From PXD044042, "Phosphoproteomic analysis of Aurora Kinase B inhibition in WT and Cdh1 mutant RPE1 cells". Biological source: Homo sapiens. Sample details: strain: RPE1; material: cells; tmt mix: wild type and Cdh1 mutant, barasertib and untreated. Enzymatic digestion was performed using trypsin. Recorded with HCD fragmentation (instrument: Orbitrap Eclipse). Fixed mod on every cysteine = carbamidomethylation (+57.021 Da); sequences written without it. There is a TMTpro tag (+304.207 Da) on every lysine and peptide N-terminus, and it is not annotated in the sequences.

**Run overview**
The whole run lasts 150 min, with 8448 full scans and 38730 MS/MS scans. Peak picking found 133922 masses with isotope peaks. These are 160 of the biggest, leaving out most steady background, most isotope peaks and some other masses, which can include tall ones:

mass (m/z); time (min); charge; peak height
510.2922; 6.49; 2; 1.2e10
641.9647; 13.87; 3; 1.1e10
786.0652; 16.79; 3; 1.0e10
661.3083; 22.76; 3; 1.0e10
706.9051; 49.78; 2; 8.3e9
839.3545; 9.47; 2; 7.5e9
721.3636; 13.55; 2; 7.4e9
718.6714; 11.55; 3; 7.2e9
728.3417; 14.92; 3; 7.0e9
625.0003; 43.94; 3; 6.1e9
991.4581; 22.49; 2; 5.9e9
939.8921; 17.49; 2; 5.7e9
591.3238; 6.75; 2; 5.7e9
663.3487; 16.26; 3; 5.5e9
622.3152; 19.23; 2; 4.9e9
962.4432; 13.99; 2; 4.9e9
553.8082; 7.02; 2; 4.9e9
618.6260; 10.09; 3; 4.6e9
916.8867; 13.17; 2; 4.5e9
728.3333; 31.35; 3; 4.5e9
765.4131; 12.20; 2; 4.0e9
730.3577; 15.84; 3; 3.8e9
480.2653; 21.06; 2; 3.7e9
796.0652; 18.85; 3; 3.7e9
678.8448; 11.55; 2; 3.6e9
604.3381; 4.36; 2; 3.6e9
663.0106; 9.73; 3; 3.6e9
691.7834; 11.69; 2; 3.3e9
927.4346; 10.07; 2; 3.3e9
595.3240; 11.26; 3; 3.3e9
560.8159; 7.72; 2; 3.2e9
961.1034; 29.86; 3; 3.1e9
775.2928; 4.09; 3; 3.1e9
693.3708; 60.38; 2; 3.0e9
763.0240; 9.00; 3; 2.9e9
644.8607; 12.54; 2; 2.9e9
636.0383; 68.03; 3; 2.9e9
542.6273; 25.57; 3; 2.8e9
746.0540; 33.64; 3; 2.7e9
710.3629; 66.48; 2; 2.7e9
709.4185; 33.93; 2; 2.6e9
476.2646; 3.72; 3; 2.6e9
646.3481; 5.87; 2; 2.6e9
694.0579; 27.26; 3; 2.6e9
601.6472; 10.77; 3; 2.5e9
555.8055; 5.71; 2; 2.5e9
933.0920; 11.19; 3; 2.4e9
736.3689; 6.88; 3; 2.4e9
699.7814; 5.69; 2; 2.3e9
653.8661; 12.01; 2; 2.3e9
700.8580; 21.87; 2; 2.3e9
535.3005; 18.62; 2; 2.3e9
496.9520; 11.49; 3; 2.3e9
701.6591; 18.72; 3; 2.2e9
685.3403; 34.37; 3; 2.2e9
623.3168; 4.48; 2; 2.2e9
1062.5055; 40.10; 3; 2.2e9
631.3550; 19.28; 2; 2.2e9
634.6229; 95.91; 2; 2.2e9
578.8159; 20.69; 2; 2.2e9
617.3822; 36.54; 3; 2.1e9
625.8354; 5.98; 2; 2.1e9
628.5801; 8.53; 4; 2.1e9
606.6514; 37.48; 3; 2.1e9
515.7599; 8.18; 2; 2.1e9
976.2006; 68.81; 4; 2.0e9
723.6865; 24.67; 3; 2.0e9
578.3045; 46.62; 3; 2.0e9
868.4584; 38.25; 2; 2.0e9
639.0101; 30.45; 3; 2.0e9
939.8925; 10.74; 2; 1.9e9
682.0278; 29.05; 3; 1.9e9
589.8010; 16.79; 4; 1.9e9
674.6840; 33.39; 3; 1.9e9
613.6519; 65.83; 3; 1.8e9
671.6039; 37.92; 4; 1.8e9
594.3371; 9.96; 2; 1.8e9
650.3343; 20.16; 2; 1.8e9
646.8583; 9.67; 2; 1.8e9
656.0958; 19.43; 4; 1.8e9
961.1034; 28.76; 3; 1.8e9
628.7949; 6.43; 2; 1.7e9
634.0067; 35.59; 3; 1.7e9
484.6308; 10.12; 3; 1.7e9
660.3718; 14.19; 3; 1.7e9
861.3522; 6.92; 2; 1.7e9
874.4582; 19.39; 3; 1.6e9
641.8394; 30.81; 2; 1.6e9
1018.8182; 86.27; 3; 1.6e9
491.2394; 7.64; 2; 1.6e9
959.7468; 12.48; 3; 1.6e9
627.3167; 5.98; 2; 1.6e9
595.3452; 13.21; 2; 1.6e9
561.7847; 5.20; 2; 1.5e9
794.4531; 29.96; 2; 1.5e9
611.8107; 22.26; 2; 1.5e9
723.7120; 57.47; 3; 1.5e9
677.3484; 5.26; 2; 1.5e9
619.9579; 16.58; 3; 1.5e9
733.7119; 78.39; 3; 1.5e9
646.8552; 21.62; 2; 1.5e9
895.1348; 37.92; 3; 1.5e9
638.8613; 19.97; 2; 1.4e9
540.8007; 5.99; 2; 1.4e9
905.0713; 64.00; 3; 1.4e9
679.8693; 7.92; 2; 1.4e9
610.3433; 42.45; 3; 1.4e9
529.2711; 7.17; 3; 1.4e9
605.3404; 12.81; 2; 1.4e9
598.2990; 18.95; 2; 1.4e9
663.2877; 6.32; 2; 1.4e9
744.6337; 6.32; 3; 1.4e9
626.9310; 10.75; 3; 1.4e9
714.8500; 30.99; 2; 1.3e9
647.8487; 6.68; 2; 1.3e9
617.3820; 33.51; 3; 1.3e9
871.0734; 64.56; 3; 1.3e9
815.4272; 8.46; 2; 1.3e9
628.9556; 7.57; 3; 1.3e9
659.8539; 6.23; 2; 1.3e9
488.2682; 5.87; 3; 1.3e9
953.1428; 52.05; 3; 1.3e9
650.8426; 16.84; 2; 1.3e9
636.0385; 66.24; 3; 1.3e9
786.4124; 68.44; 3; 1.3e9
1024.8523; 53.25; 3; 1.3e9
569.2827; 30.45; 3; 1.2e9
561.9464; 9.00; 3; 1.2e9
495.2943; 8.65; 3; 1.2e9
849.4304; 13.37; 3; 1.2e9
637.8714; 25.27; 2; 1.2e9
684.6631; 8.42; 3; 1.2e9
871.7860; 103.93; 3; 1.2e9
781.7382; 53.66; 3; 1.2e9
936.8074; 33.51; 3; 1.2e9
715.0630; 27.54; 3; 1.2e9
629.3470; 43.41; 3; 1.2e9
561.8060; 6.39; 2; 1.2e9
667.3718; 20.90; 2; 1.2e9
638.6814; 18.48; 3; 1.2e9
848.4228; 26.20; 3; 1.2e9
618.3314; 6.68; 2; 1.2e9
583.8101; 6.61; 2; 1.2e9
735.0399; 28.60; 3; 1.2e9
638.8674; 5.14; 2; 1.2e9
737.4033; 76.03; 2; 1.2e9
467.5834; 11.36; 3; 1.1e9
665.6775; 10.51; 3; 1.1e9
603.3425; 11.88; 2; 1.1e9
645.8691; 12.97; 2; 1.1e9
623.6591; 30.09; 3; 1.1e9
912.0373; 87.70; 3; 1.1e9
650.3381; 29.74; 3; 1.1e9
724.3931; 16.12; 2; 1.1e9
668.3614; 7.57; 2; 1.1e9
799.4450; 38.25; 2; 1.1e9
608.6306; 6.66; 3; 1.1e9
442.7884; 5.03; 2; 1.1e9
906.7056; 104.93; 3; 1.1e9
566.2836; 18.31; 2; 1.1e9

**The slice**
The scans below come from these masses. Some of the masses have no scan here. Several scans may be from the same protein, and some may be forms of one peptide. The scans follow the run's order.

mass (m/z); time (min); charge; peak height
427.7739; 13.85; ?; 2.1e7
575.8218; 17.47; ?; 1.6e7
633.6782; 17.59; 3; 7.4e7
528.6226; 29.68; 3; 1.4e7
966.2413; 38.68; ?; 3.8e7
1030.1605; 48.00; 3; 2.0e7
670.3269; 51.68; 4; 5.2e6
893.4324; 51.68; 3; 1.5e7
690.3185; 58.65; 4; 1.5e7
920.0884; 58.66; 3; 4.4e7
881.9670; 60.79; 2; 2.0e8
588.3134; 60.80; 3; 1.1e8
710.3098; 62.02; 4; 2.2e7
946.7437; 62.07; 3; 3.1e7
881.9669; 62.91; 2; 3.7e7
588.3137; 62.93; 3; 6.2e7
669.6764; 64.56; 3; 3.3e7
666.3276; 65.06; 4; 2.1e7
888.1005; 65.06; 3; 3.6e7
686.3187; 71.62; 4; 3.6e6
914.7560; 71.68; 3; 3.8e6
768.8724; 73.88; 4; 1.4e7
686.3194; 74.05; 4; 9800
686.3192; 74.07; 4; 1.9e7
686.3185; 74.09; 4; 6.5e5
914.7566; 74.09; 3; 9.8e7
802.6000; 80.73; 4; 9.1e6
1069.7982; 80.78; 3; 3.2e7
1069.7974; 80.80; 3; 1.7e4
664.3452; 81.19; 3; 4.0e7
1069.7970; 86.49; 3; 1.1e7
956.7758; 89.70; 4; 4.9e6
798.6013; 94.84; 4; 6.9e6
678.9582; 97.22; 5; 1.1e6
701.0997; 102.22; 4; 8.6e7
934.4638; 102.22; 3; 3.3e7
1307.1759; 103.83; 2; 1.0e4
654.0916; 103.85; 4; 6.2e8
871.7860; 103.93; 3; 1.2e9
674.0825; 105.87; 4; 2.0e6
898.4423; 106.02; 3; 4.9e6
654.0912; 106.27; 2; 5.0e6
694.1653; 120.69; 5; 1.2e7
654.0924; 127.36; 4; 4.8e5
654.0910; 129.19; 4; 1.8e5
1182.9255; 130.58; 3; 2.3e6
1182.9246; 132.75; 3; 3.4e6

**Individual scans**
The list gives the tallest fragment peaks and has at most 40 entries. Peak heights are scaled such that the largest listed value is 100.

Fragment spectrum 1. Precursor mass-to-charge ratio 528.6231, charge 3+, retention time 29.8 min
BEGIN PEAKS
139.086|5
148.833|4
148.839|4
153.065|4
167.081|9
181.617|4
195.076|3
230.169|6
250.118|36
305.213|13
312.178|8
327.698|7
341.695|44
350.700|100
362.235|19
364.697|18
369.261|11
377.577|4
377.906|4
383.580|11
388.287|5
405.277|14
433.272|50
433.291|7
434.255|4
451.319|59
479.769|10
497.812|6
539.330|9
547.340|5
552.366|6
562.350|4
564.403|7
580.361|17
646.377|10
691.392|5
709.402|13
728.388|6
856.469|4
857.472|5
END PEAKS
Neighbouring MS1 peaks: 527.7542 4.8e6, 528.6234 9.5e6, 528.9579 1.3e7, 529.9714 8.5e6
Proposed peptide: GAES(-h2o)PFEEK
Confidence: 80%
Alternative assignments: GAE(-h2o)SPFEEK - 10%
Annotation (first sequence):
ion	m/z
y1	451.319
b2	433.272
b1	362.235
y2	580.361
a2	405.277
tag ion	305.213
y3	709.402
b5	728.388
y3-H2O	691.392
y2-H2O	562.350
y4	856.469

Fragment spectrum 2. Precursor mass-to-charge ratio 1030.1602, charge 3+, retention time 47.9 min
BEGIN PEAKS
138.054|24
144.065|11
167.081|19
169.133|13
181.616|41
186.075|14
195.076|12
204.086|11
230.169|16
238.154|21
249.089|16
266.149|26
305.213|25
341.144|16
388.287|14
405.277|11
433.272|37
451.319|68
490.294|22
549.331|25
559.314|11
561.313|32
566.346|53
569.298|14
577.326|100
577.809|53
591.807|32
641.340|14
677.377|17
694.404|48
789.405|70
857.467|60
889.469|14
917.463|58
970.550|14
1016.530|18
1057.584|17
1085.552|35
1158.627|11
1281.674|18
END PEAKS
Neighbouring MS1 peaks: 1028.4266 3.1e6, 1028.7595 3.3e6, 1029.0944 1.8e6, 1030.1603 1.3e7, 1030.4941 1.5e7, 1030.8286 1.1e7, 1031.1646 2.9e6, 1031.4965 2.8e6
Proposed peptide: QGSPDQVS(ph)PVSEM(ox)TSTSLYQDK
Confidence: 99%
Annotation:
ion	m/z
b3	577.326
b5	789.405
y1	451.319
y4	857.467
b6	917.463
y2	566.346
y3	694.404
b1	433.272
b8-H3PO4	1085.552
tag ion	305.213
a3	549.331
b2	490.294
b10-H3PO4	1281.674
b7	1016.530
y3-NH3	677.377
y6	1057.584
internal PDQ	341.144
internal M(ox)T	249.089
a6	889.469
y5	970.550
y7	1158.627
b3-H2O	559.314
a1	405.277

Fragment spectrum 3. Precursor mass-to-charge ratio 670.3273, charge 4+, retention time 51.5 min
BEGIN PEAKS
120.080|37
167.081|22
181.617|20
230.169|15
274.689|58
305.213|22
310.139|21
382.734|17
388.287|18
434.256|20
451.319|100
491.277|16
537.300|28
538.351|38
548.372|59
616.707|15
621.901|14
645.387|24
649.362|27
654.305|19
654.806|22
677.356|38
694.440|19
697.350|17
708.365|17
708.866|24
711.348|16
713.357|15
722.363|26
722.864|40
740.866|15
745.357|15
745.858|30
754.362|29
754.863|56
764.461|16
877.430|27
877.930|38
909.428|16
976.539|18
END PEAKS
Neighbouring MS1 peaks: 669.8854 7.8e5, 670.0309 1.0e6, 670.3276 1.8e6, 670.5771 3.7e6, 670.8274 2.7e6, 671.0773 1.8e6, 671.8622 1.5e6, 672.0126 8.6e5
Proposed peptide: EECPRPM(ox)SISPPDFS(ph)PK
Confidence: 90%
Annotation:
ion	m/z
y1	451.319
y2	548.372
y2(2+)	274.689
Imm-F	120.080
b10(2+)	754.362
y7-H3PO4(2+)	537.300
b8(2+) M+1	654.806
tag ion	305.213
internal PPD	310.139
b1	434.256
b8(2+)	654.305
y6-H3PO4	976.539
y4-H3PO4(2+)	382.734
y4-H3PO4	764.461
b10-H2O(2+)	745.357

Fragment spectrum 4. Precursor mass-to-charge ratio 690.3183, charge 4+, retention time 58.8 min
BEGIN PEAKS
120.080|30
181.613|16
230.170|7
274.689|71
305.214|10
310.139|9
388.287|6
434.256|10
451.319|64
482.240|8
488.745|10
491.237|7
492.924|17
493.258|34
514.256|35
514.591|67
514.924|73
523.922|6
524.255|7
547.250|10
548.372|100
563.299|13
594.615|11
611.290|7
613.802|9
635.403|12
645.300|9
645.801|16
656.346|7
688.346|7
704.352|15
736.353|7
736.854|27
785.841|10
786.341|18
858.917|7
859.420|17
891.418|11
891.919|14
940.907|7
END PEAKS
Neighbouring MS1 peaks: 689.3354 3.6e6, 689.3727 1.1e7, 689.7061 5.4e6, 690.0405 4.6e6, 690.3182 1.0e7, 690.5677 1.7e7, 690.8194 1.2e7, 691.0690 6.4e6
Compared with scan 3, the neutral mass is about 79.96 Da heavier. Shared peaks include that scan's b1, y1, y2 and y2(2+).
Proposed peptide: EECPRPM(ox)S(ph)IS(ph)PPDFSPK
Confidence: 85%
Annotation:
ion	m/z
y2	548.372
y2(2+)	274.689
y1	451.319
Imm-F	120.080
b2	563.299
y3	635.403
b5(2+)	488.745
tag ion	305.214
b1	434.256
internal PPD	310.139
b8-H3PO4(2+)	645.300

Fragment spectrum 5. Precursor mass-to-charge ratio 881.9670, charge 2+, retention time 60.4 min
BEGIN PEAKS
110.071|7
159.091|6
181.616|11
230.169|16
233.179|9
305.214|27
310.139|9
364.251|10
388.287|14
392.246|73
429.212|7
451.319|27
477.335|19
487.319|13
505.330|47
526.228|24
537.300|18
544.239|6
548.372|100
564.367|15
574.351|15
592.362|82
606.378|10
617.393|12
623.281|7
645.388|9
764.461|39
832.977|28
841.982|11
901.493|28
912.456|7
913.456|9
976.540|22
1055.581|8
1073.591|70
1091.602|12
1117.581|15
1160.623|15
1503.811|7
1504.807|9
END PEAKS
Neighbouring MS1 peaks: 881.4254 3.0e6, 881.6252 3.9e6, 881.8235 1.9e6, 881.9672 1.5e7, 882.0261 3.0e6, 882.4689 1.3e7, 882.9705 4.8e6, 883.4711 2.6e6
Proposed peptide: SISPPDFS(ph)PK
Confidence: 99%
Annotation:
ion	m/z
y2	548.372
b3	592.362
b1	392.246
y7-H3PO4	1073.591
b2	505.330
y4-H3PO4	764.461
precursor-H3PO4(2+)	832.977
b6	901.493
y1	451.319
tag ion	305.214
y6-H3PO4	976.540
a2	477.335
y7-H3PO4(2+)	537.300
b3-H2O	574.351
a3	564.367
y8-H3PO4	1160.623
b8-H3PO4	1117.581
b2-H2O	487.319
y3-H3PO4	617.393
a1	364.251
internal PPD	310.139

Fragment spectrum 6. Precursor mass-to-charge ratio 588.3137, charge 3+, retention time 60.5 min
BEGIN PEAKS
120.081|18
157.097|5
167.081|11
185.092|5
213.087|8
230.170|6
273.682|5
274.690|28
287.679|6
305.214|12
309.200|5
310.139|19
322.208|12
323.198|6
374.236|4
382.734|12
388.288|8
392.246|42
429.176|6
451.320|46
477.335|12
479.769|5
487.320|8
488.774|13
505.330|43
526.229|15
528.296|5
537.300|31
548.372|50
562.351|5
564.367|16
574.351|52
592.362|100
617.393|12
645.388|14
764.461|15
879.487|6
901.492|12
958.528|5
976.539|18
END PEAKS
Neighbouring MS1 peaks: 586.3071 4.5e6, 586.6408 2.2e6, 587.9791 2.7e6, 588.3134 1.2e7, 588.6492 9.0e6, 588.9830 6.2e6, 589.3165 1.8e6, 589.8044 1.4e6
Same neutral mass as scan 5, at another charge and at about the same time. The peaks in common include scan 5's b1, b2, b3, b6, y1 and y2.
Proposed peptide: SISPPDFS(ph)PK
Confidence: 99%
Annotation:
ion	m/z
b3	592.362
b3-H2O	574.351
y2	548.372
y1	451.320
b2	505.330
b1	392.246
y7-H3PO4(2+)	537.300
y2(2+)	274.690
internal PPD	310.139
Imm-F	120.081
y6-H3PO4	976.539
a3	564.367
y4-H3PO4	764.461
y6-H3PO4(2+)	488.774
y4-H3PO4(2+)	382.734
b6	901.492
a2	477.335
y3-H3PO4	617.393
tag ion	305.214
internal SP-H2O	167.081
internal PD	213.087
b2-H2O	487.320
y5-H3PO4	879.487
internal SP-CO	157.097
y3-H3PO4(2+)	309.200
internal SP	185.092

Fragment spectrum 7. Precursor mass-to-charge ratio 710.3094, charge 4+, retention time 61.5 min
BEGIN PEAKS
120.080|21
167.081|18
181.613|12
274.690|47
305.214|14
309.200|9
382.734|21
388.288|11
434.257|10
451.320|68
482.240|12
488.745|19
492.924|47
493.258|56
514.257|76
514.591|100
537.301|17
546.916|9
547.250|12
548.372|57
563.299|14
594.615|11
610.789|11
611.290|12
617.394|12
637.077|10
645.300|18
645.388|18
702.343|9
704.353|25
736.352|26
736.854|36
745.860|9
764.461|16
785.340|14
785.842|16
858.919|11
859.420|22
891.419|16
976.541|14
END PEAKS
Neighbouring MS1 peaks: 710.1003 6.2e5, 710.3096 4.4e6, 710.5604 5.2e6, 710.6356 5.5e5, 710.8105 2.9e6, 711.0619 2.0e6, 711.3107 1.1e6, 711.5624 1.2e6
Against scan 4, this peptide measures about 79.96 Da heavier. Recurring here: scan 4's b1, b2, b5(2+), y1, y2 and y2(2+).
Proposed peptide: EECPRPM(ox)S(ph)IS(ph)PPDFS(ph)PK
Confidence: 98%
Annotation:
ion	m/z
y1	451.320
y2	548.372
y2(2+)	274.690
y4-H3PO4(2+)	382.734
Imm-F	120.080
b5(2+)	488.745
b8-H3PO4(2+)	645.300
y7-H3PO4(2+)	537.301
b10-H3PO4(2+) M+1	785.842
y4-H3PO4	764.461
b2	563.299
y6-H3PO4	976.541
tag ion	305.214
b10-H3PO4(2+)	785.340
y3-H3PO4	617.394
b7(2+) M+1	611.290
b7(2+)	610.789
b1	434.257
y3-H3PO4(2+)	309.200

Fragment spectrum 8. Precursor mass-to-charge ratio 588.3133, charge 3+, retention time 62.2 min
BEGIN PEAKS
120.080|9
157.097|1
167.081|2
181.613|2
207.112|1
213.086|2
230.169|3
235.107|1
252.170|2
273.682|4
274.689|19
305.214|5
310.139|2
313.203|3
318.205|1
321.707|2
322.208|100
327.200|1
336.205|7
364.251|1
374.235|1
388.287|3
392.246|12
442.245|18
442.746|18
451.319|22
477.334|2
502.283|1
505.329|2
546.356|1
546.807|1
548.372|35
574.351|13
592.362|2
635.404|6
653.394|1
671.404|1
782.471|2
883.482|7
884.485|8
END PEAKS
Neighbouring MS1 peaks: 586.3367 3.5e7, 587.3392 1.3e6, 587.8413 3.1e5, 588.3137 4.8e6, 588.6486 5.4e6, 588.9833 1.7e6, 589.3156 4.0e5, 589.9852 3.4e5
The same precursor as scan 6, but 2 min later. A modification may sit on another residue here, which would move the fragments between the two sites. Recurring here: scan 6's b1, b2, y1, y2 and y2(2+).
Proposed peptide: SIS(ph)PPDFSPK
Confidence: 99%
Annotation:
ion	m/z
y2	548.372
y1	451.319
y2(2+)	274.689
b3-H3PO4	574.351
b1	392.246
Imm-F	120.080
b6-H3PO4 M+1	884.485
b6-H3PO4	883.482
y3	635.404
tag ion	305.214
internal PPD	310.139
b2	505.329
internal PD	213.086
y4	782.471
a2	477.334
b4-H3PO4	671.404
internal FS-CO	207.112
y3(2+)	318.205
a1	364.251
internal FS	235.107

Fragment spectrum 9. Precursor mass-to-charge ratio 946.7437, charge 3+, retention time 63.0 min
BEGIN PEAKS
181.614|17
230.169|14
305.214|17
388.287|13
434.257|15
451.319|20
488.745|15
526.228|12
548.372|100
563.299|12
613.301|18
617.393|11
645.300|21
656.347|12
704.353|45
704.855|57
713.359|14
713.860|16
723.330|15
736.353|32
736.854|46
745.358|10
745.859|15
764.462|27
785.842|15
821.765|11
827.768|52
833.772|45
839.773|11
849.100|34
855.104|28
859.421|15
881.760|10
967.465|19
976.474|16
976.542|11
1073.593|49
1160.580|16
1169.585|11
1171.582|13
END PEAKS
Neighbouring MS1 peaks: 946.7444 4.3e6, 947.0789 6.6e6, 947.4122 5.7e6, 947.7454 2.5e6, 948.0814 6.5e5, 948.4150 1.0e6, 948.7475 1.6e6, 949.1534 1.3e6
The same neutral mass as scan 7, in a different charge state. The peaks in common include scan 7's b1, b2, b5(2+), y1 and y2.
Proposed peptide: EECPRPM(ox)S(ph)IS(ph)PPDFS(ph)PK
Confidence: 98%
Annotation:
ion	m/z
y2	548.372
y7-H3PO4	1073.593
y4-H3PO4	764.462
b8-H3PO4(2+)	645.300
y1	451.319
tag ion	305.214
b5	976.474
b1	434.257
b3	723.330
b5(2+)	488.745
b2	563.299
y6-H3PO4	976.542
y3-H3PO4	617.393

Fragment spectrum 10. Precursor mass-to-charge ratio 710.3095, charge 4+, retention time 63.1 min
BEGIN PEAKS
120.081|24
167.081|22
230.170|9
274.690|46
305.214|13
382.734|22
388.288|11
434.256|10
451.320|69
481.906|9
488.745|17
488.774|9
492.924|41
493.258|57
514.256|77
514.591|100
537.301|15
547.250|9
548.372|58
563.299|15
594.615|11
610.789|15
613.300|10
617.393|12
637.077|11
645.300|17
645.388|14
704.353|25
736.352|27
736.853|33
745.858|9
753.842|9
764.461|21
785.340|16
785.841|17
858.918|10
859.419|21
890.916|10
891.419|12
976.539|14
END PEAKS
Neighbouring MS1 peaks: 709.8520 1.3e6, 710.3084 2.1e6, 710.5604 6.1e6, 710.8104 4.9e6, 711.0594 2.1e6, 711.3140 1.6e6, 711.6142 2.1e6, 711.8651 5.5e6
Same neutral mass as scan 9, at another charge and at about the same time. Shared peaks include that scan's b1, b2, b5(2+), y1 and y2.
Proposed peptide: EECPRPM(ox)S(ph)IS(ph)PPDFS(ph)PK
Confidence: 98%
Annotation:
ion	m/z
y1	451.320
y2	548.372
y2(2+)	274.690
Imm-F	120.081
y4-H3PO4(2+)	382.734
y4-H3PO4	764.461
b10-H3PO4(2+) M+1	785.841
b8-H3PO4(2+)	645.300
b5(2+)	488.745
b10-H3PO4(2+)	785.340
y7-H3PO4(2+)	537.301
b7(2+)	610.789
b2	563.299
y6-H3PO4	976.539
tag ion	305.214
y3-H3PO4	617.393
b1	434.256
y6-H3PO4(2+)	488.774

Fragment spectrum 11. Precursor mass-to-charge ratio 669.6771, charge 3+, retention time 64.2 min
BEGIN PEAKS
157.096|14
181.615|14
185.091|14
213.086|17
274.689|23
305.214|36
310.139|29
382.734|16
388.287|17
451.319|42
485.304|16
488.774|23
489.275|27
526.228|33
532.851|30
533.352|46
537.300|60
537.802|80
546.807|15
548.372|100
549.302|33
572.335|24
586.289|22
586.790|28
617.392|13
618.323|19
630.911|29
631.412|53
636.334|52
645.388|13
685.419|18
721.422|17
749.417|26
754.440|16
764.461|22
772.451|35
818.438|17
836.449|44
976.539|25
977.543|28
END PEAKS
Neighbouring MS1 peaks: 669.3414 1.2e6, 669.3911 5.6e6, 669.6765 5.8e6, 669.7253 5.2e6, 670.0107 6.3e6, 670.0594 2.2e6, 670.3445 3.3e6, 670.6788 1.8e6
Compared with scan 3, this peptide measures about 671.27 Da lighter. The peaks in common include that scan's y1, y2 and y2(2+).
Proposed peptide: PM(ox)SISPPDFS(ph)PK
Confidence: 99%
Annotation:
ion	m/z
y2	548.372
y7-H3PO4(2+) M+1	537.802
y7-H3PO4(2+)	537.300
b3	636.334
b5	836.449
y1	451.319
tag ion	305.214
b5-CH4SO	772.451
b2	549.302
internal PPD	310.139
y6-H3PO4 M+1	977.543
y7(2+) M+1	586.790
y6-H3PO4(2+) M+1	489.275
b4	749.417
y6-H3PO4	976.539
b3-CH4SO	572.335
y2(2+)	274.689
y6-H3PO4(2+)	488.774
y7(2+)	586.289
y4-H3PO4	764.461
b3-H2O	618.323
b4-CH4SO	685.419
a4	721.422
b5-H2O	818.438
internal PD	213.086
y4-H3PO4(2+)	382.734
b2-CH4SO	485.304
internal SP	185.091
internal SP-CO	157.096
y3-H3PO4	617.392

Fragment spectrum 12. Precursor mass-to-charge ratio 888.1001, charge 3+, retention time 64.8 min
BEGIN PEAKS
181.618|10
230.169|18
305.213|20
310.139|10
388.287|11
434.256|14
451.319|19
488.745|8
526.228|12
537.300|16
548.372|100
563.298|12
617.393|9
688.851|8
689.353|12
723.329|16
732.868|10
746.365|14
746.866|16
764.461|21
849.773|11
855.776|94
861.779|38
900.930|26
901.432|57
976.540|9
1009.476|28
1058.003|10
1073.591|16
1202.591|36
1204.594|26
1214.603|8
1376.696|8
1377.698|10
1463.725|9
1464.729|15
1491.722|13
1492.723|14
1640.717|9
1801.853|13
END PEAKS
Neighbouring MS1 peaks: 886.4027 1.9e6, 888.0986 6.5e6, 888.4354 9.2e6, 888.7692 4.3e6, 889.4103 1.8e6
Compared with scan 3, this peptide measures about 16.00 Da lighter. Shared peaks include scan 3's b1, y1 and y2. Shifted by that mass, divided by the ion's charge: scan 3's b10(2+) to 746.365.
Proposed peptide: EECPRPMSISPPDFS(ph)PK
Confidence: 99%
Annotation:
ion	m/z
y2	548.372
b13(2+)	900.930
y4-H3PO4	764.461
tag ion	305.213
y1	451.319
y7-H3PO4(2+)	537.300
b3	723.329
b10(2+) M+1	746.866
y7-H3PO4	1073.591
a10 M+1	1464.729
b10(2+)	746.365
b1	434.256
b10 M+1	1492.723
b10	1491.722
b2	563.298
internal PPD	310.139
a10	1463.725
y6-H3PO4	976.540
y3-H3PO4	617.393
b5(2+)	488.745

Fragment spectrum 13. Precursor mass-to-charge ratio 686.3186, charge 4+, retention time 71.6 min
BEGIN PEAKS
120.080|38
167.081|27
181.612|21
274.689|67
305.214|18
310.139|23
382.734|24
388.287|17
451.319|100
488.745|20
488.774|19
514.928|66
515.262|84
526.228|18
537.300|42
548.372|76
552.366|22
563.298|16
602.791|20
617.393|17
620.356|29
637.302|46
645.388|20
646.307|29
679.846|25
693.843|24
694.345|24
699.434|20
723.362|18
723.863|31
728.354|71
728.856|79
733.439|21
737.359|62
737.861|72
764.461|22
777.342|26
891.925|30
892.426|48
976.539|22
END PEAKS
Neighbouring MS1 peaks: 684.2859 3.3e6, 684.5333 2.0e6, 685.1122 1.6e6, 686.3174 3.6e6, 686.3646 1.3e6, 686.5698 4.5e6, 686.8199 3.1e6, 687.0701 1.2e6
Compared with scan 12, the neutral mass is about 79.97 Da heavier. Recurring here: scan 12's b2, b5(2+), y1 and y2.
Proposed peptide: EECPRPMS(ph)ISPPDFS(ph)PK
Confidence: 65%
Alternative assignments: EECPRPMSIS(ph)PPDFS(ph)PK - 30%
Annotation (first sequence):
ion	m/z
y1	451.319
y2	548.372
b10-H3PO4(2+) M+1	737.861
y2(2+)	274.689
b10-H3PO4(2+)	737.359
b13-H3PO4(2+) M+1	892.426
b8-H3PO4(2+)	637.302
y7-H3PO4(2+)	537.300
Imm-F	120.080
b13-H3PO4(2+)	891.925
b10-H2O(2+)	777.342
b9-H3PO4(2+) M+1	694.345
b9-H3PO4(2+)	693.843
y4-H3PO4(2+)	382.734
internal PPD	310.139
y6-H3PO4	976.539
y4-H3PO4	764.461
b7(2+)	602.791
b5(2+)	488.745
y6-H3PO4(2+)	488.774
tag ion	305.214
y3-H3PO4	617.393
b2	563.298

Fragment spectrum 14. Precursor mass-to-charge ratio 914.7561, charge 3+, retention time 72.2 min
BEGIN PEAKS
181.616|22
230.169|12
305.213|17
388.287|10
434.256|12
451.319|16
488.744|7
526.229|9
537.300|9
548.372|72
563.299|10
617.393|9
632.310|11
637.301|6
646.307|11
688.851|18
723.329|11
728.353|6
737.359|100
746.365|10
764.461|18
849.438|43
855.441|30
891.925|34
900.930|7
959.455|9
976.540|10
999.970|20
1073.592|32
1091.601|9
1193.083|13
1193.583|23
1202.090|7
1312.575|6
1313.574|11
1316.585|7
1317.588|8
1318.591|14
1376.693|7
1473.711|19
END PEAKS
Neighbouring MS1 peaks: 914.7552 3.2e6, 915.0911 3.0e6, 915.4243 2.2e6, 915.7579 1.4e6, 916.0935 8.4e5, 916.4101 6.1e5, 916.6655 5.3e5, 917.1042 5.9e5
Relative to scan 12, the neutral mass is about 79.97 Da heavier. The peaks in common include that scan's b1, b2, b3, b5(2+), y1 and y2.
Proposed peptide: EECPRPMSIS(ph)PPDFS(ph)PK
Confidence: 90%
Alternative assignments: EECPRPMS(ph)ISPPDFS(ph)PK - 10%
Annotation (first sequence):
ion	m/z
b10-H3PO4(2+)	737.359
y2	548.372
b13-H3PO4(2+)	891.925
y7-H3PO4	1073.592
b10-H3PO4	1473.711
y4-H3PO4	764.461
tag ion	305.213
y1	451.319
b1	434.256
b3	723.329
b8(2+)	646.307
y6-H3PO4	976.540
b2	563.299
b5-NH3	959.455
y7-H3PO4(2+)	537.300
y3-H3PO4	617.393
b5(2+)	488.744
b8-H2O(2+)	637.301

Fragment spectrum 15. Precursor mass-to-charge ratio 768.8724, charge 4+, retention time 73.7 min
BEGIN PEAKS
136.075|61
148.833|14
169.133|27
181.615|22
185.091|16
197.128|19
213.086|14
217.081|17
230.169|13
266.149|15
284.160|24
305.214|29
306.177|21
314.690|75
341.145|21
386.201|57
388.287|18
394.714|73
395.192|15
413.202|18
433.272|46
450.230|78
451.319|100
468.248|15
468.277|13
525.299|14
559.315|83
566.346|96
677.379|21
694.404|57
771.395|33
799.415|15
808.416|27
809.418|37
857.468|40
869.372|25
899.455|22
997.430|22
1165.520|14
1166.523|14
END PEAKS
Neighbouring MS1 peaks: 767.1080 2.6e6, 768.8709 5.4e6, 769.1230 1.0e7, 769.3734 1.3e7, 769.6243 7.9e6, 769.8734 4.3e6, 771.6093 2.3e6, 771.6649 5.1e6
Against scan 2, this peptide measures about 16.00 Da lighter. Recurring here: that scan's b1, y1, y2, y3 and y4.
Proposed peptide: QGS(ph)PDQVSPVSEMTSTSLYQDK
Confidence: 90%
Annotation:
ion	m/z
y1	451.319
y2	566.346
b3-H3PO4	559.315
Imm-Y	136.075
y3	694.404
b1	433.272
y4	857.468
b5-H3PO4	771.395
tag ion	305.214
internal PV-CO	169.133
b5	869.372
internal VSP	284.160
b6-H3PO4	899.455
b6	997.430
internal PDQ	341.145
y3-NH3	677.379
internal PV	197.128
internal PVSE	413.202
internal SE	217.081
internal SP	185.091
internal VSP-H2O	266.149
b8-H2O M+1	1166.523
b8-H2O	1165.520
internal PD	213.086

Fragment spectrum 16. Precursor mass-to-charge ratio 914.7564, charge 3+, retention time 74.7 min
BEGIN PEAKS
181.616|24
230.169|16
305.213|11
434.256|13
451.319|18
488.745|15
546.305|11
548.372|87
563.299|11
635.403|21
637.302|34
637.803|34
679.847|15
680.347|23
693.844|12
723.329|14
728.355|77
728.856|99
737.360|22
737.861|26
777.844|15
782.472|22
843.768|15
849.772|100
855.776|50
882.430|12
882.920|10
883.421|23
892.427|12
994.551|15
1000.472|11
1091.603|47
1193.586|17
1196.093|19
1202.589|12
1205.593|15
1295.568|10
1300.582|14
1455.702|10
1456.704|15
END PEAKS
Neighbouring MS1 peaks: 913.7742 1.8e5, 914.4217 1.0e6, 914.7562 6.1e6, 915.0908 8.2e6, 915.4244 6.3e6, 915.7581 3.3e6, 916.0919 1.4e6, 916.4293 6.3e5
The same precursor as scan 14, but 2 min later. A modification may sit on another residue here, which would move the fragments between the two sites. The peaks in common include that scan's b1, b2, b3, b5(2+), y1 and y2.
Proposed peptide: EECPRPMS(ph)IS(ph)PPDFSPK
Confidence: 99%
Annotation:
ion	m/z
y2	548.372
y7	1091.603
b8-H3PO4(2+)	637.302
b8-H3PO4(2+) M+1	637.803
y4	782.472
y3	635.403
y1	451.319
y6	994.551
b5(2+)	488.745
b3	723.329
b1	434.256
b9-H3PO4(2+)	693.844
tag ion	305.213
y7(2+)	546.305
b2	563.299

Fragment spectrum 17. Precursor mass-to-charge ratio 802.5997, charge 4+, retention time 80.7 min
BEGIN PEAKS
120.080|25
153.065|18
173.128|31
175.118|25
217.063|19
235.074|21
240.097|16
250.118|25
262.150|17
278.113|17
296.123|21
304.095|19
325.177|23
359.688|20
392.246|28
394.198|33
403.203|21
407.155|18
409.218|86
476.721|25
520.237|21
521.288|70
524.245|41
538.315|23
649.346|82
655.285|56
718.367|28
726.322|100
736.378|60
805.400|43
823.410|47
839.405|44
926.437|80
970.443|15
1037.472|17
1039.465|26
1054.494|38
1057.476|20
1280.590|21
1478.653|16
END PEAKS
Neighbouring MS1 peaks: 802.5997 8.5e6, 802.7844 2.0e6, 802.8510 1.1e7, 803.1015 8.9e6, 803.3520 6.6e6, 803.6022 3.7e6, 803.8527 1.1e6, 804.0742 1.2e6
Proposed peptide: SEQSSM(ox)SIEFGQES(ph)PEQSLAMDFSR
Confidence: 90%
Alternative assignments: SEQSSM(ox)S(ph)IEFGQESPEQSLAMDFSR - 5%
Annotation (first sequence):
ion	m/z
y6	726.322
y3	409.218
b3	649.346
y8	926.437
b2	521.288
b4	736.378
y5	655.285
b5	823.410
y7	839.405
b5-H2O	805.400
y4	524.245
y9	1054.494
b4-H2O	718.367
b1	392.246
b7-H2O	1039.465
y1	175.118
Imm-F	120.080
y11	1280.590
internal SM(ox)	235.074
b7	1057.476
internal SM(ox)-H2O	217.063
y9-NH3	1037.472
y2	262.150
y13-H3PO4	1478.653
b6	970.443

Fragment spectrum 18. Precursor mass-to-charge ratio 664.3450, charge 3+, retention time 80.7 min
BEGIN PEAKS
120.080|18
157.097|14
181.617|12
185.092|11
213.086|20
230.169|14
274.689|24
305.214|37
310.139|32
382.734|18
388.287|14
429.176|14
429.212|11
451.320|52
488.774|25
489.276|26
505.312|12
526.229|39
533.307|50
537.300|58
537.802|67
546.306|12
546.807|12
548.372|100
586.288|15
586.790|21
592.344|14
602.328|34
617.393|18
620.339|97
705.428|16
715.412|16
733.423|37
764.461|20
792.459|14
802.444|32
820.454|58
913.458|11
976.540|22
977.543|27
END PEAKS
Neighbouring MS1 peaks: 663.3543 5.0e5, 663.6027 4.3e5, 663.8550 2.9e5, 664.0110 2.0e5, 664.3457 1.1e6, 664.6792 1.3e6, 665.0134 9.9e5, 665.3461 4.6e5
Compared with scan 11, the neutral mass is about 16.00 Da lighter. Shared peaks include that scan's y1, y2, y2(2+) and y7(2+). Shifted by that mass: that scan's b2 to 533.307, b3 to 620.339, b4 to 733.423, b5 to 820.454.
Proposed peptide: PMSISPPDFS(ph)PK
Confidence: 99%
Annotation:
ion	m/z
y2	548.372
b3	620.339
y7-H3PO4(2+) M+1	537.802
y7-H3PO4(2+)	537.300
b5	820.454
y1	451.320
b2	533.307
b4	733.423
tag ion	305.214
b3-H2O	602.328
b5-H2O	802.444
internal PPD	310.139
y6-H3PO4(2+) M+1	489.276
y6-H3PO4(2+)	488.774
y2(2+)	274.689
y6-H3PO4	976.540
y7(2+) M+1	586.790
internal PD	213.086
y4-H3PO4	764.461
Imm-F	120.080
y4-H3PO4(2+)	382.734
y3-H3PO4	617.393
b4-H2O	715.412
a4	705.428
y7(2+)	586.288
internal SP-CO	157.097
a3	592.344
a5	792.459
a2	505.312
internal SP	185.092

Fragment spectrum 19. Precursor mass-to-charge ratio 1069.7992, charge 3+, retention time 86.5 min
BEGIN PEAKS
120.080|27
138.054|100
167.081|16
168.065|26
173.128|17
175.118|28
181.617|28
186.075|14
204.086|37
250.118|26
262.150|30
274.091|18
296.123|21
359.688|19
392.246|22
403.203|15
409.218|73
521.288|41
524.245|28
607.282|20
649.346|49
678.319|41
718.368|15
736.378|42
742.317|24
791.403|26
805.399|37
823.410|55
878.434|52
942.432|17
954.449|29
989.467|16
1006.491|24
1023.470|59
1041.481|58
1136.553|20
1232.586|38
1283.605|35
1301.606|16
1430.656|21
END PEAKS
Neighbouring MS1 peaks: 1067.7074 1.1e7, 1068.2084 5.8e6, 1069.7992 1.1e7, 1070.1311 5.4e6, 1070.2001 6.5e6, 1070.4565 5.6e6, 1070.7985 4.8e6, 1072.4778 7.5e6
Same neutral mass as scan 17, at another charge, but 6 min later. A modification may sit on another residue here, which would move the fragments between the two sites. The peaks in common include scan 17's b2, b3, b4, b5, y1, y2, y3 and y4.
Proposed peptide: SEQSSMSIEFGQES(ph)PEQSLAM(ox)DFSR
Confidence: 95%
Annotation:
ion	m/z
y3	409.218
b7-H2O	1023.470
b7	1041.481
b5	823.410
y8-CH4SO	878.434
b3	649.346
b4	736.378
b2	521.288
y6-CH4SO	678.319
y11-CH4SO	1232.586
b5-H2O	805.399
b9	1283.605
y2	262.150
b6	954.449
y1	175.118
y4	524.245
Imm-F	120.080
y7-CH4SO	791.403
y9-CH4SO	1006.491
y6	742.317
b1	392.246
b8-H2O	1136.553
y5-CH4SO	607.282
y8	942.432
b4-H2O	718.368

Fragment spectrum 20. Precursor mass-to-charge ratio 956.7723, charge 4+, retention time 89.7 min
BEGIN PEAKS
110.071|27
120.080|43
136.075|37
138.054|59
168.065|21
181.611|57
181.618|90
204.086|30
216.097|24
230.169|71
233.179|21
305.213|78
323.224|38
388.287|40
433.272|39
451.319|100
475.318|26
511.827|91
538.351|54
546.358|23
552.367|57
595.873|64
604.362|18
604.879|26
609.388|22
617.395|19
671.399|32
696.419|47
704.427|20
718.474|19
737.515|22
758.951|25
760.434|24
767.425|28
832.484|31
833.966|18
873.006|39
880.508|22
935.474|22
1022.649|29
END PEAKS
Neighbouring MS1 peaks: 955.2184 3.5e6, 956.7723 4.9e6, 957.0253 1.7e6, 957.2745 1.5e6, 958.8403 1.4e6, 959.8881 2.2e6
Proposed peptide: KLGDVS(ph)PTQIDVSQFGSFKEDTK picked at isotope +1
Confidence: 85%
Annotation:
ion	m/z
y1	451.319
b4(2+)	511.827
tag ion	305.213
b6-H3PO4(2+)	595.873
y2	552.367
Imm-F	120.080
b11-H3PO4(2+)	873.006
b4	1022.649
b9-H3PO4(2+)	758.951
y8(2+)	760.434
b1	737.515
y9(2+)	833.966

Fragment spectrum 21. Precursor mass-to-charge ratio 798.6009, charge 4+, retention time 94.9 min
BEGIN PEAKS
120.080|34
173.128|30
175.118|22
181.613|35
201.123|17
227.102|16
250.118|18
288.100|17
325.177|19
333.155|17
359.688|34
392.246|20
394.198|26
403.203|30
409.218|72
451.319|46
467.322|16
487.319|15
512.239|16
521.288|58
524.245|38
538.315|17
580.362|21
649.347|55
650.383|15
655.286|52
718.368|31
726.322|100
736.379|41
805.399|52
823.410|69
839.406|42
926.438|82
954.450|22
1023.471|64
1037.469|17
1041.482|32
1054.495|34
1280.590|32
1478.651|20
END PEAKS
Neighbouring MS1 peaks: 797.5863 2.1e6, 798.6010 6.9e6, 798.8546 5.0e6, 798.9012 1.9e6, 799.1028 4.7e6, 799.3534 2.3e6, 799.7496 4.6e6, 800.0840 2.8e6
Relative to scan 17, this peptide measures about 16.00 Da lighter. The peaks in common include scan 17's y3, y4, y5, y6, y7, y8, y9 and y11. Moved by the same mass: scan 17's b6 to 954.450, b7 to 1041.482.
Proposed peptide: SEQSSMSIEFGQES(ph)PEQSLAMDFSR
Confidence: 90%
Alternative assignments: SEQSSMS(ph)IEFGQESPEQSLAMDFSR - 10%
Annotation (first sequence):
ion	m/z
y6	726.322
y8	926.438
y3	409.218
b5	823.410
b7-H2O	1023.471
b2	521.288
b3	649.347
b5-H2O	805.399
y5	655.286
y7	839.406
b4	736.379
y4	524.245
Imm-F	120.080
y9	1054.495
b7	1041.482
y11	1280.590
b4-H2O	718.368
internal SI-CO	173.128
internal SLAM	403.203
b6	954.450
y1	175.118
y13-H3PO4	1478.651
b1	392.246
internal SI	201.123
internal FGQ	333.155
y9-NH3	1037.469
internal PE	227.102

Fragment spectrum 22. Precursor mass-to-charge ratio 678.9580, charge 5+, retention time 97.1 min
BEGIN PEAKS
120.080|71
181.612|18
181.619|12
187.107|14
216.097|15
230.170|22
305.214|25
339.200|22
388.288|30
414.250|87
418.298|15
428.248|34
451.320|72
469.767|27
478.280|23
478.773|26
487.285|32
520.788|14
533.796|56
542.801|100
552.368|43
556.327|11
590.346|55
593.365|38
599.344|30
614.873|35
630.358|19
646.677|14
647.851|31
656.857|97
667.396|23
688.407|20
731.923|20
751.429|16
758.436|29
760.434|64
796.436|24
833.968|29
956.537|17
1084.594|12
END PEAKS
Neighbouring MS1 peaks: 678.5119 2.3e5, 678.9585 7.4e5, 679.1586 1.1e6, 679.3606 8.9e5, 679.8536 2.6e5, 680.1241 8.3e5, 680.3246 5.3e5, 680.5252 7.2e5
Proposed peptide: LGDVS(ph)PTQIDVSQFGSFKEDTK
Confidence: 98%
Annotation:
ion	m/z
y1	451.320
Imm-F	120.080
y8(2+)	760.434
b3	590.346
y2	552.368
y5(2+)	614.873
b5-H3PO4	758.436
y9(2+)	833.968
tag ion	305.214
y4	796.436
y3	667.396
y6(2+)	688.407
y7(2+)	731.923
b7-H3PO4	956.537
y8-H2O(2+)	751.429
b1	418.298
internal SQ	216.097
internal VS	187.107
b8-H3PO4	1084.594

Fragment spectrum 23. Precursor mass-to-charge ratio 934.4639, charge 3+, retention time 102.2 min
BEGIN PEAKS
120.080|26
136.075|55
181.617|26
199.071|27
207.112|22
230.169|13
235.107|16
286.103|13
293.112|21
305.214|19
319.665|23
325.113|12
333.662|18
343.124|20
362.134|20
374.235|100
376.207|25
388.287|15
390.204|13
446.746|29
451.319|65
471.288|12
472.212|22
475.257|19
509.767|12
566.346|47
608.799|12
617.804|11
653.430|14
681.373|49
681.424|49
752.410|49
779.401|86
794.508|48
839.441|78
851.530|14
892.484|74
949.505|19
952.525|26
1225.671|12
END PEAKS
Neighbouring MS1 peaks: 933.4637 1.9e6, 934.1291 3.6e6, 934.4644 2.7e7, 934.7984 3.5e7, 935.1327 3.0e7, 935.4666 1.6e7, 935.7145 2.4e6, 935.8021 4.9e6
Proposed peptide: S(ph)PPLIGSESAYESFLSADDK
Confidence: 99%
Annotation:
ion	m/z
b4	779.401
y5	839.441
b5	892.484
y1	451.319
Imm-Y	136.075
y4	752.410
y3	681.373
b4-H3PO4	681.424
b5-H3PO4	794.508
y2	566.346
y6	952.525
Imm-F	120.080
internal AY-CO	207.112
b1	472.212
internal YE	293.112
b6	949.505
tag ion	305.214
internal AY	235.107
b6-H3PO4	851.530
b10-H3PO4	1225.671
b2-H3PO4	471.288

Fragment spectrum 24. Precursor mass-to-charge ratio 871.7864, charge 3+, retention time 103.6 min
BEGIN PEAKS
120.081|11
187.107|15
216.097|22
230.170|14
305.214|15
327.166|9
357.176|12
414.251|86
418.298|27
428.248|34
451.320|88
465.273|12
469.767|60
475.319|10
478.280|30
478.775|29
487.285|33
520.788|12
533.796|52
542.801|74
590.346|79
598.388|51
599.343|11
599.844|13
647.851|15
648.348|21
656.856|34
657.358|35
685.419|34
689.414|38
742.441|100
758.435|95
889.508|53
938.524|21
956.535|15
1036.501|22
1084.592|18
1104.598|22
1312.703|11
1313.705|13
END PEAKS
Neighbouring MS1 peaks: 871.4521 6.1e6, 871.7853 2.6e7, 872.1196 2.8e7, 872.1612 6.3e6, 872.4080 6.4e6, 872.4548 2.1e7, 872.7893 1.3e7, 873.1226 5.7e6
Relative to scan 22, the neutral mass is about 777.42 Da lighter. The peaks in common include scan 22's b1, b3 and y1.
Proposed peptide: LGDVS(ph)PTQIDVSQFGSFK
Confidence: 99%
Annotation:
ion	m/z
y4	742.441
b5-H3PO4	758.435
y1	451.320
b3	590.346
y5	889.508
y2	598.388
b4	689.414
y3	685.419
b1	418.298
y7	1104.598
b7-H2O	1036.501
internal SQ	216.097
b8-H3PO4	1084.592
b7-H3PO4	956.535
internal VS	187.107
tag ion	305.214
b10-H3PO4 M+1	1313.705
internal QID	357.176
b10-H3PO4	1312.703
Imm-F	120.081
b2	475.319
internal PTQ	327.166

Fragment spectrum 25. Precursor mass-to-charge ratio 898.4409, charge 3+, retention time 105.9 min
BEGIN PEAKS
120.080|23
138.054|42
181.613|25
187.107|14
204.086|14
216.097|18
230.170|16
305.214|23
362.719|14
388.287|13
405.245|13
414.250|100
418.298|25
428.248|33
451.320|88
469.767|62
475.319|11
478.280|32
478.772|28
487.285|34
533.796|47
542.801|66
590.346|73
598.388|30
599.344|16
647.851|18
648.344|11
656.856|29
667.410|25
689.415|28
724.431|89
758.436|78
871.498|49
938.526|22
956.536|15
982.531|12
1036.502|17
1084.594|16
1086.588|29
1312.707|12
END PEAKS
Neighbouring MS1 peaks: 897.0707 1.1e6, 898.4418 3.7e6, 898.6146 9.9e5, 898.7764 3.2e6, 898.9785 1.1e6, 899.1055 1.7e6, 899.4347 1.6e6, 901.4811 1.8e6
Against scan 24, the neutral mass is about 79.96 Da heavier. Shared peaks include scan 24's b1, b2, b3, b4, y1 and y2.
Proposed peptide: LGDVS(ph)PTQIDVSQFGS(ph)FK
Confidence: 99%
Annotation:
ion	m/z
y4-H3PO4	724.431
y1	451.320
b5-H3PO4	758.436
b3	590.346
y5-H3PO4	871.498
y2	598.388
y7-H3PO4	1086.588
b4	689.415
y3-H3PO4	667.410
b1	418.298
tag ion	305.214
Imm-F	120.080
internal SQ	216.097
b7-H2O	1036.502
b8-H3PO4	1084.594
b7-H3PO4	956.536
internal VS	187.107
y4-H3PO4(2+)	362.719
b10-H3PO4	1312.707
b2	475.319

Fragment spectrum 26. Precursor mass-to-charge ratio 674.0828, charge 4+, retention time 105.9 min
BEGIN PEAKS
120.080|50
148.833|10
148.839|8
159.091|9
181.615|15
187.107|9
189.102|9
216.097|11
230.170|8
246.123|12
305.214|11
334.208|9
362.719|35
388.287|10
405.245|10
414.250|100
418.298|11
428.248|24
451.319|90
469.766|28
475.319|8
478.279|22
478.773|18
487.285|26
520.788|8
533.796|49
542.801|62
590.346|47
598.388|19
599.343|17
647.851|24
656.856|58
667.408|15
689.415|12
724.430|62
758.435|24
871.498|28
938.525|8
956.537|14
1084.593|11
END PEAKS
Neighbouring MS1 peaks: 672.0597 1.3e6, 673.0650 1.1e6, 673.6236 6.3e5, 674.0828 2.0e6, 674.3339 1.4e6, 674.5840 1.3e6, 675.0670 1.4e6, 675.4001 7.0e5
The same neutral mass as scan 25, in a different charge state and at about the same time. Recurring here: that scan's b1, b2, b3, b4, y1 and y2.
Proposed peptide: LGDVS(ph)PTQIDVSQFGS(ph)FK
Confidence: 99%
Annotation:
ion	m/z
y1	451.319
y4-H3PO4	724.430
Imm-F	120.080
b3	590.346
y4-H3PO4(2+)	362.719
y5-H3PO4	871.498
b5-H3PO4	758.435
y2	598.388
y3-H3PO4	667.408
b7-H3PO4	956.537
b4	689.415
b8-H3PO4	1084.593
internal SQ	216.097
b1	418.298
tag ion	305.214
internal VS	187.107
y3-H3PO4(2+)	334.208
b2	475.319

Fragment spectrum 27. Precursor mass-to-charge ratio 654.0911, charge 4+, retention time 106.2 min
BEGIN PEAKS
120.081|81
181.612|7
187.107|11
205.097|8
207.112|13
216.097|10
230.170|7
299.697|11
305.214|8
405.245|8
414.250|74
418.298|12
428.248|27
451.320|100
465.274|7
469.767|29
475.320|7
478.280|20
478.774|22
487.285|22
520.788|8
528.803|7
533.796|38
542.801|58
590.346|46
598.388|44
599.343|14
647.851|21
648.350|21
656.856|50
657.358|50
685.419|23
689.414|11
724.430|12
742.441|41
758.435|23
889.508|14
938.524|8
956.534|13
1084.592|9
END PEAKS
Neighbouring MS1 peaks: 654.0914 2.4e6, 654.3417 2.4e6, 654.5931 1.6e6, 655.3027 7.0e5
The same neutral mass as scan 24, in a different charge state, but 3 min later. Shared peaks include that scan's b2, b3, b4, y1, y2, y3, y4 and y5.
Proposed peptide: LGDVS(ph)PTQIDVSQFGSFK
Confidence: 99%
Annotation:
ion	m/z
y1	451.320
Imm-F	120.081
b3	590.346
y2	598.388
y4	742.441
b5-H3PO4	758.435
y3	685.419
y5	889.508
b7-H3PO4	956.534
y4-H2O	724.430
b1	418.298
y2(2+)	299.697
b4	689.414
internal VS	187.107
internal SQ	216.097
b8-H3PO4	1084.592
tag ion	305.214
internal FG	205.097
b2	475.320

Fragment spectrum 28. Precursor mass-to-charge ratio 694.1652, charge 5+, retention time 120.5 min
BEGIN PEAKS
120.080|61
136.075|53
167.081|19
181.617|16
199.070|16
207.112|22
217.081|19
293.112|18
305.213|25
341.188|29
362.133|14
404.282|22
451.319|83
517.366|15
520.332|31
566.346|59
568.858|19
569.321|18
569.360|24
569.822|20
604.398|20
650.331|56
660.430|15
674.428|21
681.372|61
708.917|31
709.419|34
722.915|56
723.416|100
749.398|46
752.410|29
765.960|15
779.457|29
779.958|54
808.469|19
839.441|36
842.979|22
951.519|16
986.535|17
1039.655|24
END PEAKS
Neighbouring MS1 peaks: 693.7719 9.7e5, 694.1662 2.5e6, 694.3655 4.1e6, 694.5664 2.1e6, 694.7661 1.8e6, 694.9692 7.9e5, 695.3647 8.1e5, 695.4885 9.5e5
Compared with scan 23, this peptide measures about 665.42 Da heavier. The peaks in common include scan 23's y1, y2, y3, y4 and y5.
Proposed peptide: VLSPLRS(ph)PPLIGSESAYESFLSADDK
Confidence: 80%
Alternative assignments: VLS(ph)PLRSPPLIGSESAYESFLSADDK - 10%
Annotation (first sequence):
ion	m/z
y1	451.319
y3	681.372
Imm-F	120.080
y2	566.346
b10(2+)	722.915
Imm-Y	136.075
y5	839.441
b7-H3PO4(2+)	520.332
y3(2+)	341.188
b11(2+)	779.457
y4	752.410
tag ion	305.213
b7-H3PO4	1039.655
b8-H3PO4(2+) M+1	569.360
b1	404.282
b7(2+) M+1	569.822
b3	604.398
internal SE	217.081
b8-H3PO4(2+)	568.858
internal YE	293.112
b7(2+)	569.321
internal SE-H2O	199.070
b2	517.366

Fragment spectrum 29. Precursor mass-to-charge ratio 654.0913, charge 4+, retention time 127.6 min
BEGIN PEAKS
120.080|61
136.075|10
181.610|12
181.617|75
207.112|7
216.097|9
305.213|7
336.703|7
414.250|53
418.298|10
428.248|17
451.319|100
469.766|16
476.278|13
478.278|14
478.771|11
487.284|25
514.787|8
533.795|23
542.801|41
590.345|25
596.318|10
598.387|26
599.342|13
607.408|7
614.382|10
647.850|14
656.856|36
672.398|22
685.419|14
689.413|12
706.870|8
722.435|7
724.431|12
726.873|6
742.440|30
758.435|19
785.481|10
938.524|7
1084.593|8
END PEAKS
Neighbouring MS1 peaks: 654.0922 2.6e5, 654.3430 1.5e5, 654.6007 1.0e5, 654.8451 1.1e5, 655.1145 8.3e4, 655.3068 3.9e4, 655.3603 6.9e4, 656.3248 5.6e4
The same precursor as scan 27, but 21 min later. Recurring here: scan 27's b1, b3, b4, y1, y2, y3 and y4.
Proposed peptide: LGDVS(ph)PTQIDVSQFGSFK
Confidence: 98%
Annotation:
ion	m/z
y1	451.319
Imm-F	120.080
y4	742.440
y2	598.387
b3	590.345
b5-H3PO4	758.435
y3	685.419
y4-H2O	724.431
b4	689.413
b1	418.298
b8-H3PO4	1084.593
tag ion	305.213

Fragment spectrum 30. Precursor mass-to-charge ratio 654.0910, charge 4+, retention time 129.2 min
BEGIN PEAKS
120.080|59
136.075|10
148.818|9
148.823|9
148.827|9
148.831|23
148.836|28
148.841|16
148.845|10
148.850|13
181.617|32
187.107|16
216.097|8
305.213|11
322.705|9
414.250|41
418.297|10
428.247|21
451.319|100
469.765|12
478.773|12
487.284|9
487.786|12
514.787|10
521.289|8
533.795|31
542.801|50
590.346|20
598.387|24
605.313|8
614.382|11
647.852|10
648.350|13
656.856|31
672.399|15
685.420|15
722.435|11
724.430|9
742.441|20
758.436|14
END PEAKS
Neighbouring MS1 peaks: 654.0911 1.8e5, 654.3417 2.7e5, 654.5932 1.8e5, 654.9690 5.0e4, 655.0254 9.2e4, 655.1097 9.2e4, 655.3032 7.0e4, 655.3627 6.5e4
The same precursor as scan 27, but 23 min later. The peaks in common include scan 27's b1, b3, y1, y2, y3 and y4.
Proposed peptide: LGDVS(ph)PTQIDVSQFGSFK
Confidence: 90%
Annotation:
ion	m/z
y1	451.319
Imm-F	120.080
y2	598.387
y4	742.441
b3	590.346
y3	685.420
b5-H3PO4	758.436
tag ion	305.213
b1	418.297
y4-H2O	724.430

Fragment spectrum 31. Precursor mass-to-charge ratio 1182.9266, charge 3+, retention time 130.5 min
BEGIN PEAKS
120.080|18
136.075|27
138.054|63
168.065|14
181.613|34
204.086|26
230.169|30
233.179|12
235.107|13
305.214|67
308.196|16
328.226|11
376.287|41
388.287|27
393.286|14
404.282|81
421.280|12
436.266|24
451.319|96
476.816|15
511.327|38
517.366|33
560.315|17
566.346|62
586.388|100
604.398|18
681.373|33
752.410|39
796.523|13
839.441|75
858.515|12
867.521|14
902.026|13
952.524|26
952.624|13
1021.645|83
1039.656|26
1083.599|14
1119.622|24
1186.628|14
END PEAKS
Against scan 23, this peptide measures about 745.39 Da heavier. Recurring here: that scan's y1, y2, y3, y4, y5 and y6.
Proposed peptide: VLS(ph)PLRS(ph)PPLIGSESAYESFLSADDK
Confidence: 75%
Alternative assignments: VLS(ph)PLRSPPLIGSES(ph)AYESFLSADDK - 10%; VLS(ph)PLRSPPLIGS(ph)ESAYESFLSADDK - 10%
Annotation (first sequence):
ion	m/z
b3-H3PO4	586.388
y1	451.319
b1	404.282
y5	839.441
tag ion	305.214
y2	566.346
a1	376.287
y4	752.410
y3	681.373
b2	517.366
Imm-Y	136.075
y6	952.524
b7-H3PO4	1119.622
Imm-F	120.080
b7-H3PO4(2+)	560.315
internal PPL	308.196
b6-H3PO4(2+)	476.816
y8	1186.628
b5-H3PO4	796.523
internal AY	235.107
b6-H3PO4	952.624
internal PPLI	421.280

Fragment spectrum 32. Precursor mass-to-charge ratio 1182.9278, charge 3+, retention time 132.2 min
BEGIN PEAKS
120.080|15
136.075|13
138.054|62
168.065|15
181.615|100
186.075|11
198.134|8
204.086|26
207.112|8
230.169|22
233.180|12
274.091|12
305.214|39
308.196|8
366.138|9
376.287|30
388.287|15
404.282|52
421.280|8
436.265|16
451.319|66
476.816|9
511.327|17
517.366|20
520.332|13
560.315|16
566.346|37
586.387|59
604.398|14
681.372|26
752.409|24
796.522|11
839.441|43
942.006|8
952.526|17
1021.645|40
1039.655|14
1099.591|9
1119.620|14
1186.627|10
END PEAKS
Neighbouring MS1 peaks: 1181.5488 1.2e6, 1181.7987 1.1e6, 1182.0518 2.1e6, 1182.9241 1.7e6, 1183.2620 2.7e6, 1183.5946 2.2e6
Proposed peptide: VLS(ph)PLRS(ph)PPLIGSESAYESFLSADDK
Confidence: 25%
Alternative assignments: VLS(ph)PLRSPPLIGSES(ph)AYESFLSADDK - 25%; VLS(ph)PLRSPPLIGS(ph)ESAYESFLSADDK - 15%; VLS(ph)PLRSPPLIGSESAY(ph)ESFLSADDK - 10%
Annotation (first sequence):
ion	m/z
y1	451.319
b3-H3PO4	586.387
b1	404.282
y5	839.441
tag ion	305.214
y2	566.346
a1	376.287
y3	681.372
y4	752.409
b2	517.366
y6	952.526
b7-H3PO4(2+)	560.315
Imm-F	120.080
b7-H3PO4	1119.620
Imm-Y	136.075
b5-H3PO4	796.522
y8	1186.627
y7	1099.591
b6-H3PO4(2+)	476.816
internal PPLI	421.280
internal PPL	308.196

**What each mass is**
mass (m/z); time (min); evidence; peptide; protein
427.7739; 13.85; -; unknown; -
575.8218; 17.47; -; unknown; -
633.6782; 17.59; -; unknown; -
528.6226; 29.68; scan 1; GAES(-h2o)PFEEK (site uncertain); MAP1B
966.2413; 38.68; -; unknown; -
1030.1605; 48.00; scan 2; QGSPDQVS(ph)PVSEM(ox)TSTSLYQDK; MAP1B
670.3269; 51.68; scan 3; EECPRPM(ox)SISPPDFS(ph)PK; MAP1B
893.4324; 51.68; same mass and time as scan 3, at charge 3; EECPRPM(ox)SISPPDFS(ph)PK; MAP1B
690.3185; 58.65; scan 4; EECPRPM(ox)S(ph)IS(ph)PPDFSPK; MAP1B
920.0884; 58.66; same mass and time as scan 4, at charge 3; EECPRPM(ox)S(ph)IS(ph)PPDFSPK; MAP1B
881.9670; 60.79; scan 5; SISPPDFS(ph)PK; MAP1B
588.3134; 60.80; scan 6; SISPPDFS(ph)PK; MAP1B
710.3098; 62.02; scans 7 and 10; EECPRPM(ox)S(ph)IS(ph)PPDFS(ph)PK; MAP1B
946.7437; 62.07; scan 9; EECPRPM(ox)S(ph)IS(ph)PPDFS(ph)PK; MAP1B
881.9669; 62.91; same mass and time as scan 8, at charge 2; SIS(ph)PPDFSPK; MAP1B
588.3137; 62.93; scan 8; SIS(ph)PPDFSPK; MAP1B
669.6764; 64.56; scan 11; PM(ox)SISPPDFS(ph)PK; MAP1B
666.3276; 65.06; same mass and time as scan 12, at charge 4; EECPRPMSISPPDFS(ph)PK; MAP1B
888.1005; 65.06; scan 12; EECPRPMSISPPDFS(ph)PK; MAP1B
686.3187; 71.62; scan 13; EECPRPMS(ph)ISPPDFS(ph)PK (site uncertain); MAP1B
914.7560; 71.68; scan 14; EECPRPMSIS(ph)PPDFS(ph)PK (site uncertain); MAP1B
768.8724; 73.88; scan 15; QGS(ph)PDQVSPVSEMTSTSLYQDK; MAP1B
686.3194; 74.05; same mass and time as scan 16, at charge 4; EECPRPMS(ph)IS(ph)PPDFSPK; MAP1B
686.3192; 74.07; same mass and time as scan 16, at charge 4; EECPRPMS(ph)IS(ph)PPDFSPK; MAP1B
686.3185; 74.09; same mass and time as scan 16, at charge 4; EECPRPMS(ph)IS(ph)PPDFSPK; MAP1B
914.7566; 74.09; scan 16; EECPRPMS(ph)IS(ph)PPDFSPK; MAP1B
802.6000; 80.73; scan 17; SEQSSM(ox)SIEFGQES(ph)PEQSLAMDFSR (site uncertain); MAP1B
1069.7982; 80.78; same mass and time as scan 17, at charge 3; SEQSSM(ox)SIEFGQES(ph)PEQSLAMDFSR (site uncertain); MAP1B
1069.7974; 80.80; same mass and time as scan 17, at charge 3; SEQSSM(ox)SIEFGQES(ph)PEQSLAMDFSR (site uncertain); MAP1B
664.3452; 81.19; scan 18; PMSISPPDFS(ph)PK; MAP1B
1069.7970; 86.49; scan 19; SEQSSMSIEFGQES(ph)PEQSLAM(ox)DFSR; MAP1B
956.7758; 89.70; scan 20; KLGDVS(ph)PTQIDVSQFGSFKEDTK picked at isotope +1; MAP1B
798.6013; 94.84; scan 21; SEQSSMSIEFGQES(ph)PEQSLAMDFSR (site uncertain); MAP1B
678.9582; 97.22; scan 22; LGDVS(ph)PTQIDVSQFGSFKEDTK; MAP1B
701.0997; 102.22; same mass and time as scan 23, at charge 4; S(ph)PPLIGSESAYESFLSADDK; MAP1B
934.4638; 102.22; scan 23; S(ph)PPLIGSESAYESFLSADDK; MAP1B
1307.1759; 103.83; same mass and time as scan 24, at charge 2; LGDVS(ph)PTQIDVSQFGSFK; MAP1B
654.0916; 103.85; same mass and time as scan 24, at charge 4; LGDVS(ph)PTQIDVSQFGSFK; MAP1B
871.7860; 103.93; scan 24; LGDVS(ph)PTQIDVSQFGSFK; MAP1B
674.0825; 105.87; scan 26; LGDVS(ph)PTQIDVSQFGS(ph)FK; MAP1B
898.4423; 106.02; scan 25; LGDVS(ph)PTQIDVSQFGS(ph)FK; MAP1B
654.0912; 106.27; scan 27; LGDVS(ph)PTQIDVSQFGSFK; MAP1B
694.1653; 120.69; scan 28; VLSPLRS(ph)PPLIGSESAYESFLSADDK (site uncertain); MAP1B
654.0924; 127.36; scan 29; LGDVS(ph)PTQIDVSQFGSFK; MAP1B
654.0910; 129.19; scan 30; LGDVS(ph)PTQIDVSQFGSFK; MAP1B
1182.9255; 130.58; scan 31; VLS(ph)PLRS(ph)PPLIGSESAYESFLSADDK (site uncertain); MAP1B
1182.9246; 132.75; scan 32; VLS(ph)PLRS(ph)PPLIGSESAYESFLSADDK (only a guess); MAP1B, if the peptide is right

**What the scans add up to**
- Scans 1, 2, 3, 4, 5, 6, 7, 8, 9, 10, 11, 12, 13, 14, 15, 16, 17, 18, 19, 20, 21, 22, 23, 24, 25, 26, 27, 28, 29, 30 and 31: 11 peptides of Microtubule-associated protein 1B (MAP1B, P46821). These scans cover residues 1394-1419, 1424-1432, 1436-1457, 1496-1518, 1611-1627 and 1640-1664 of its 2468 residues. Scan 32 may belong here too.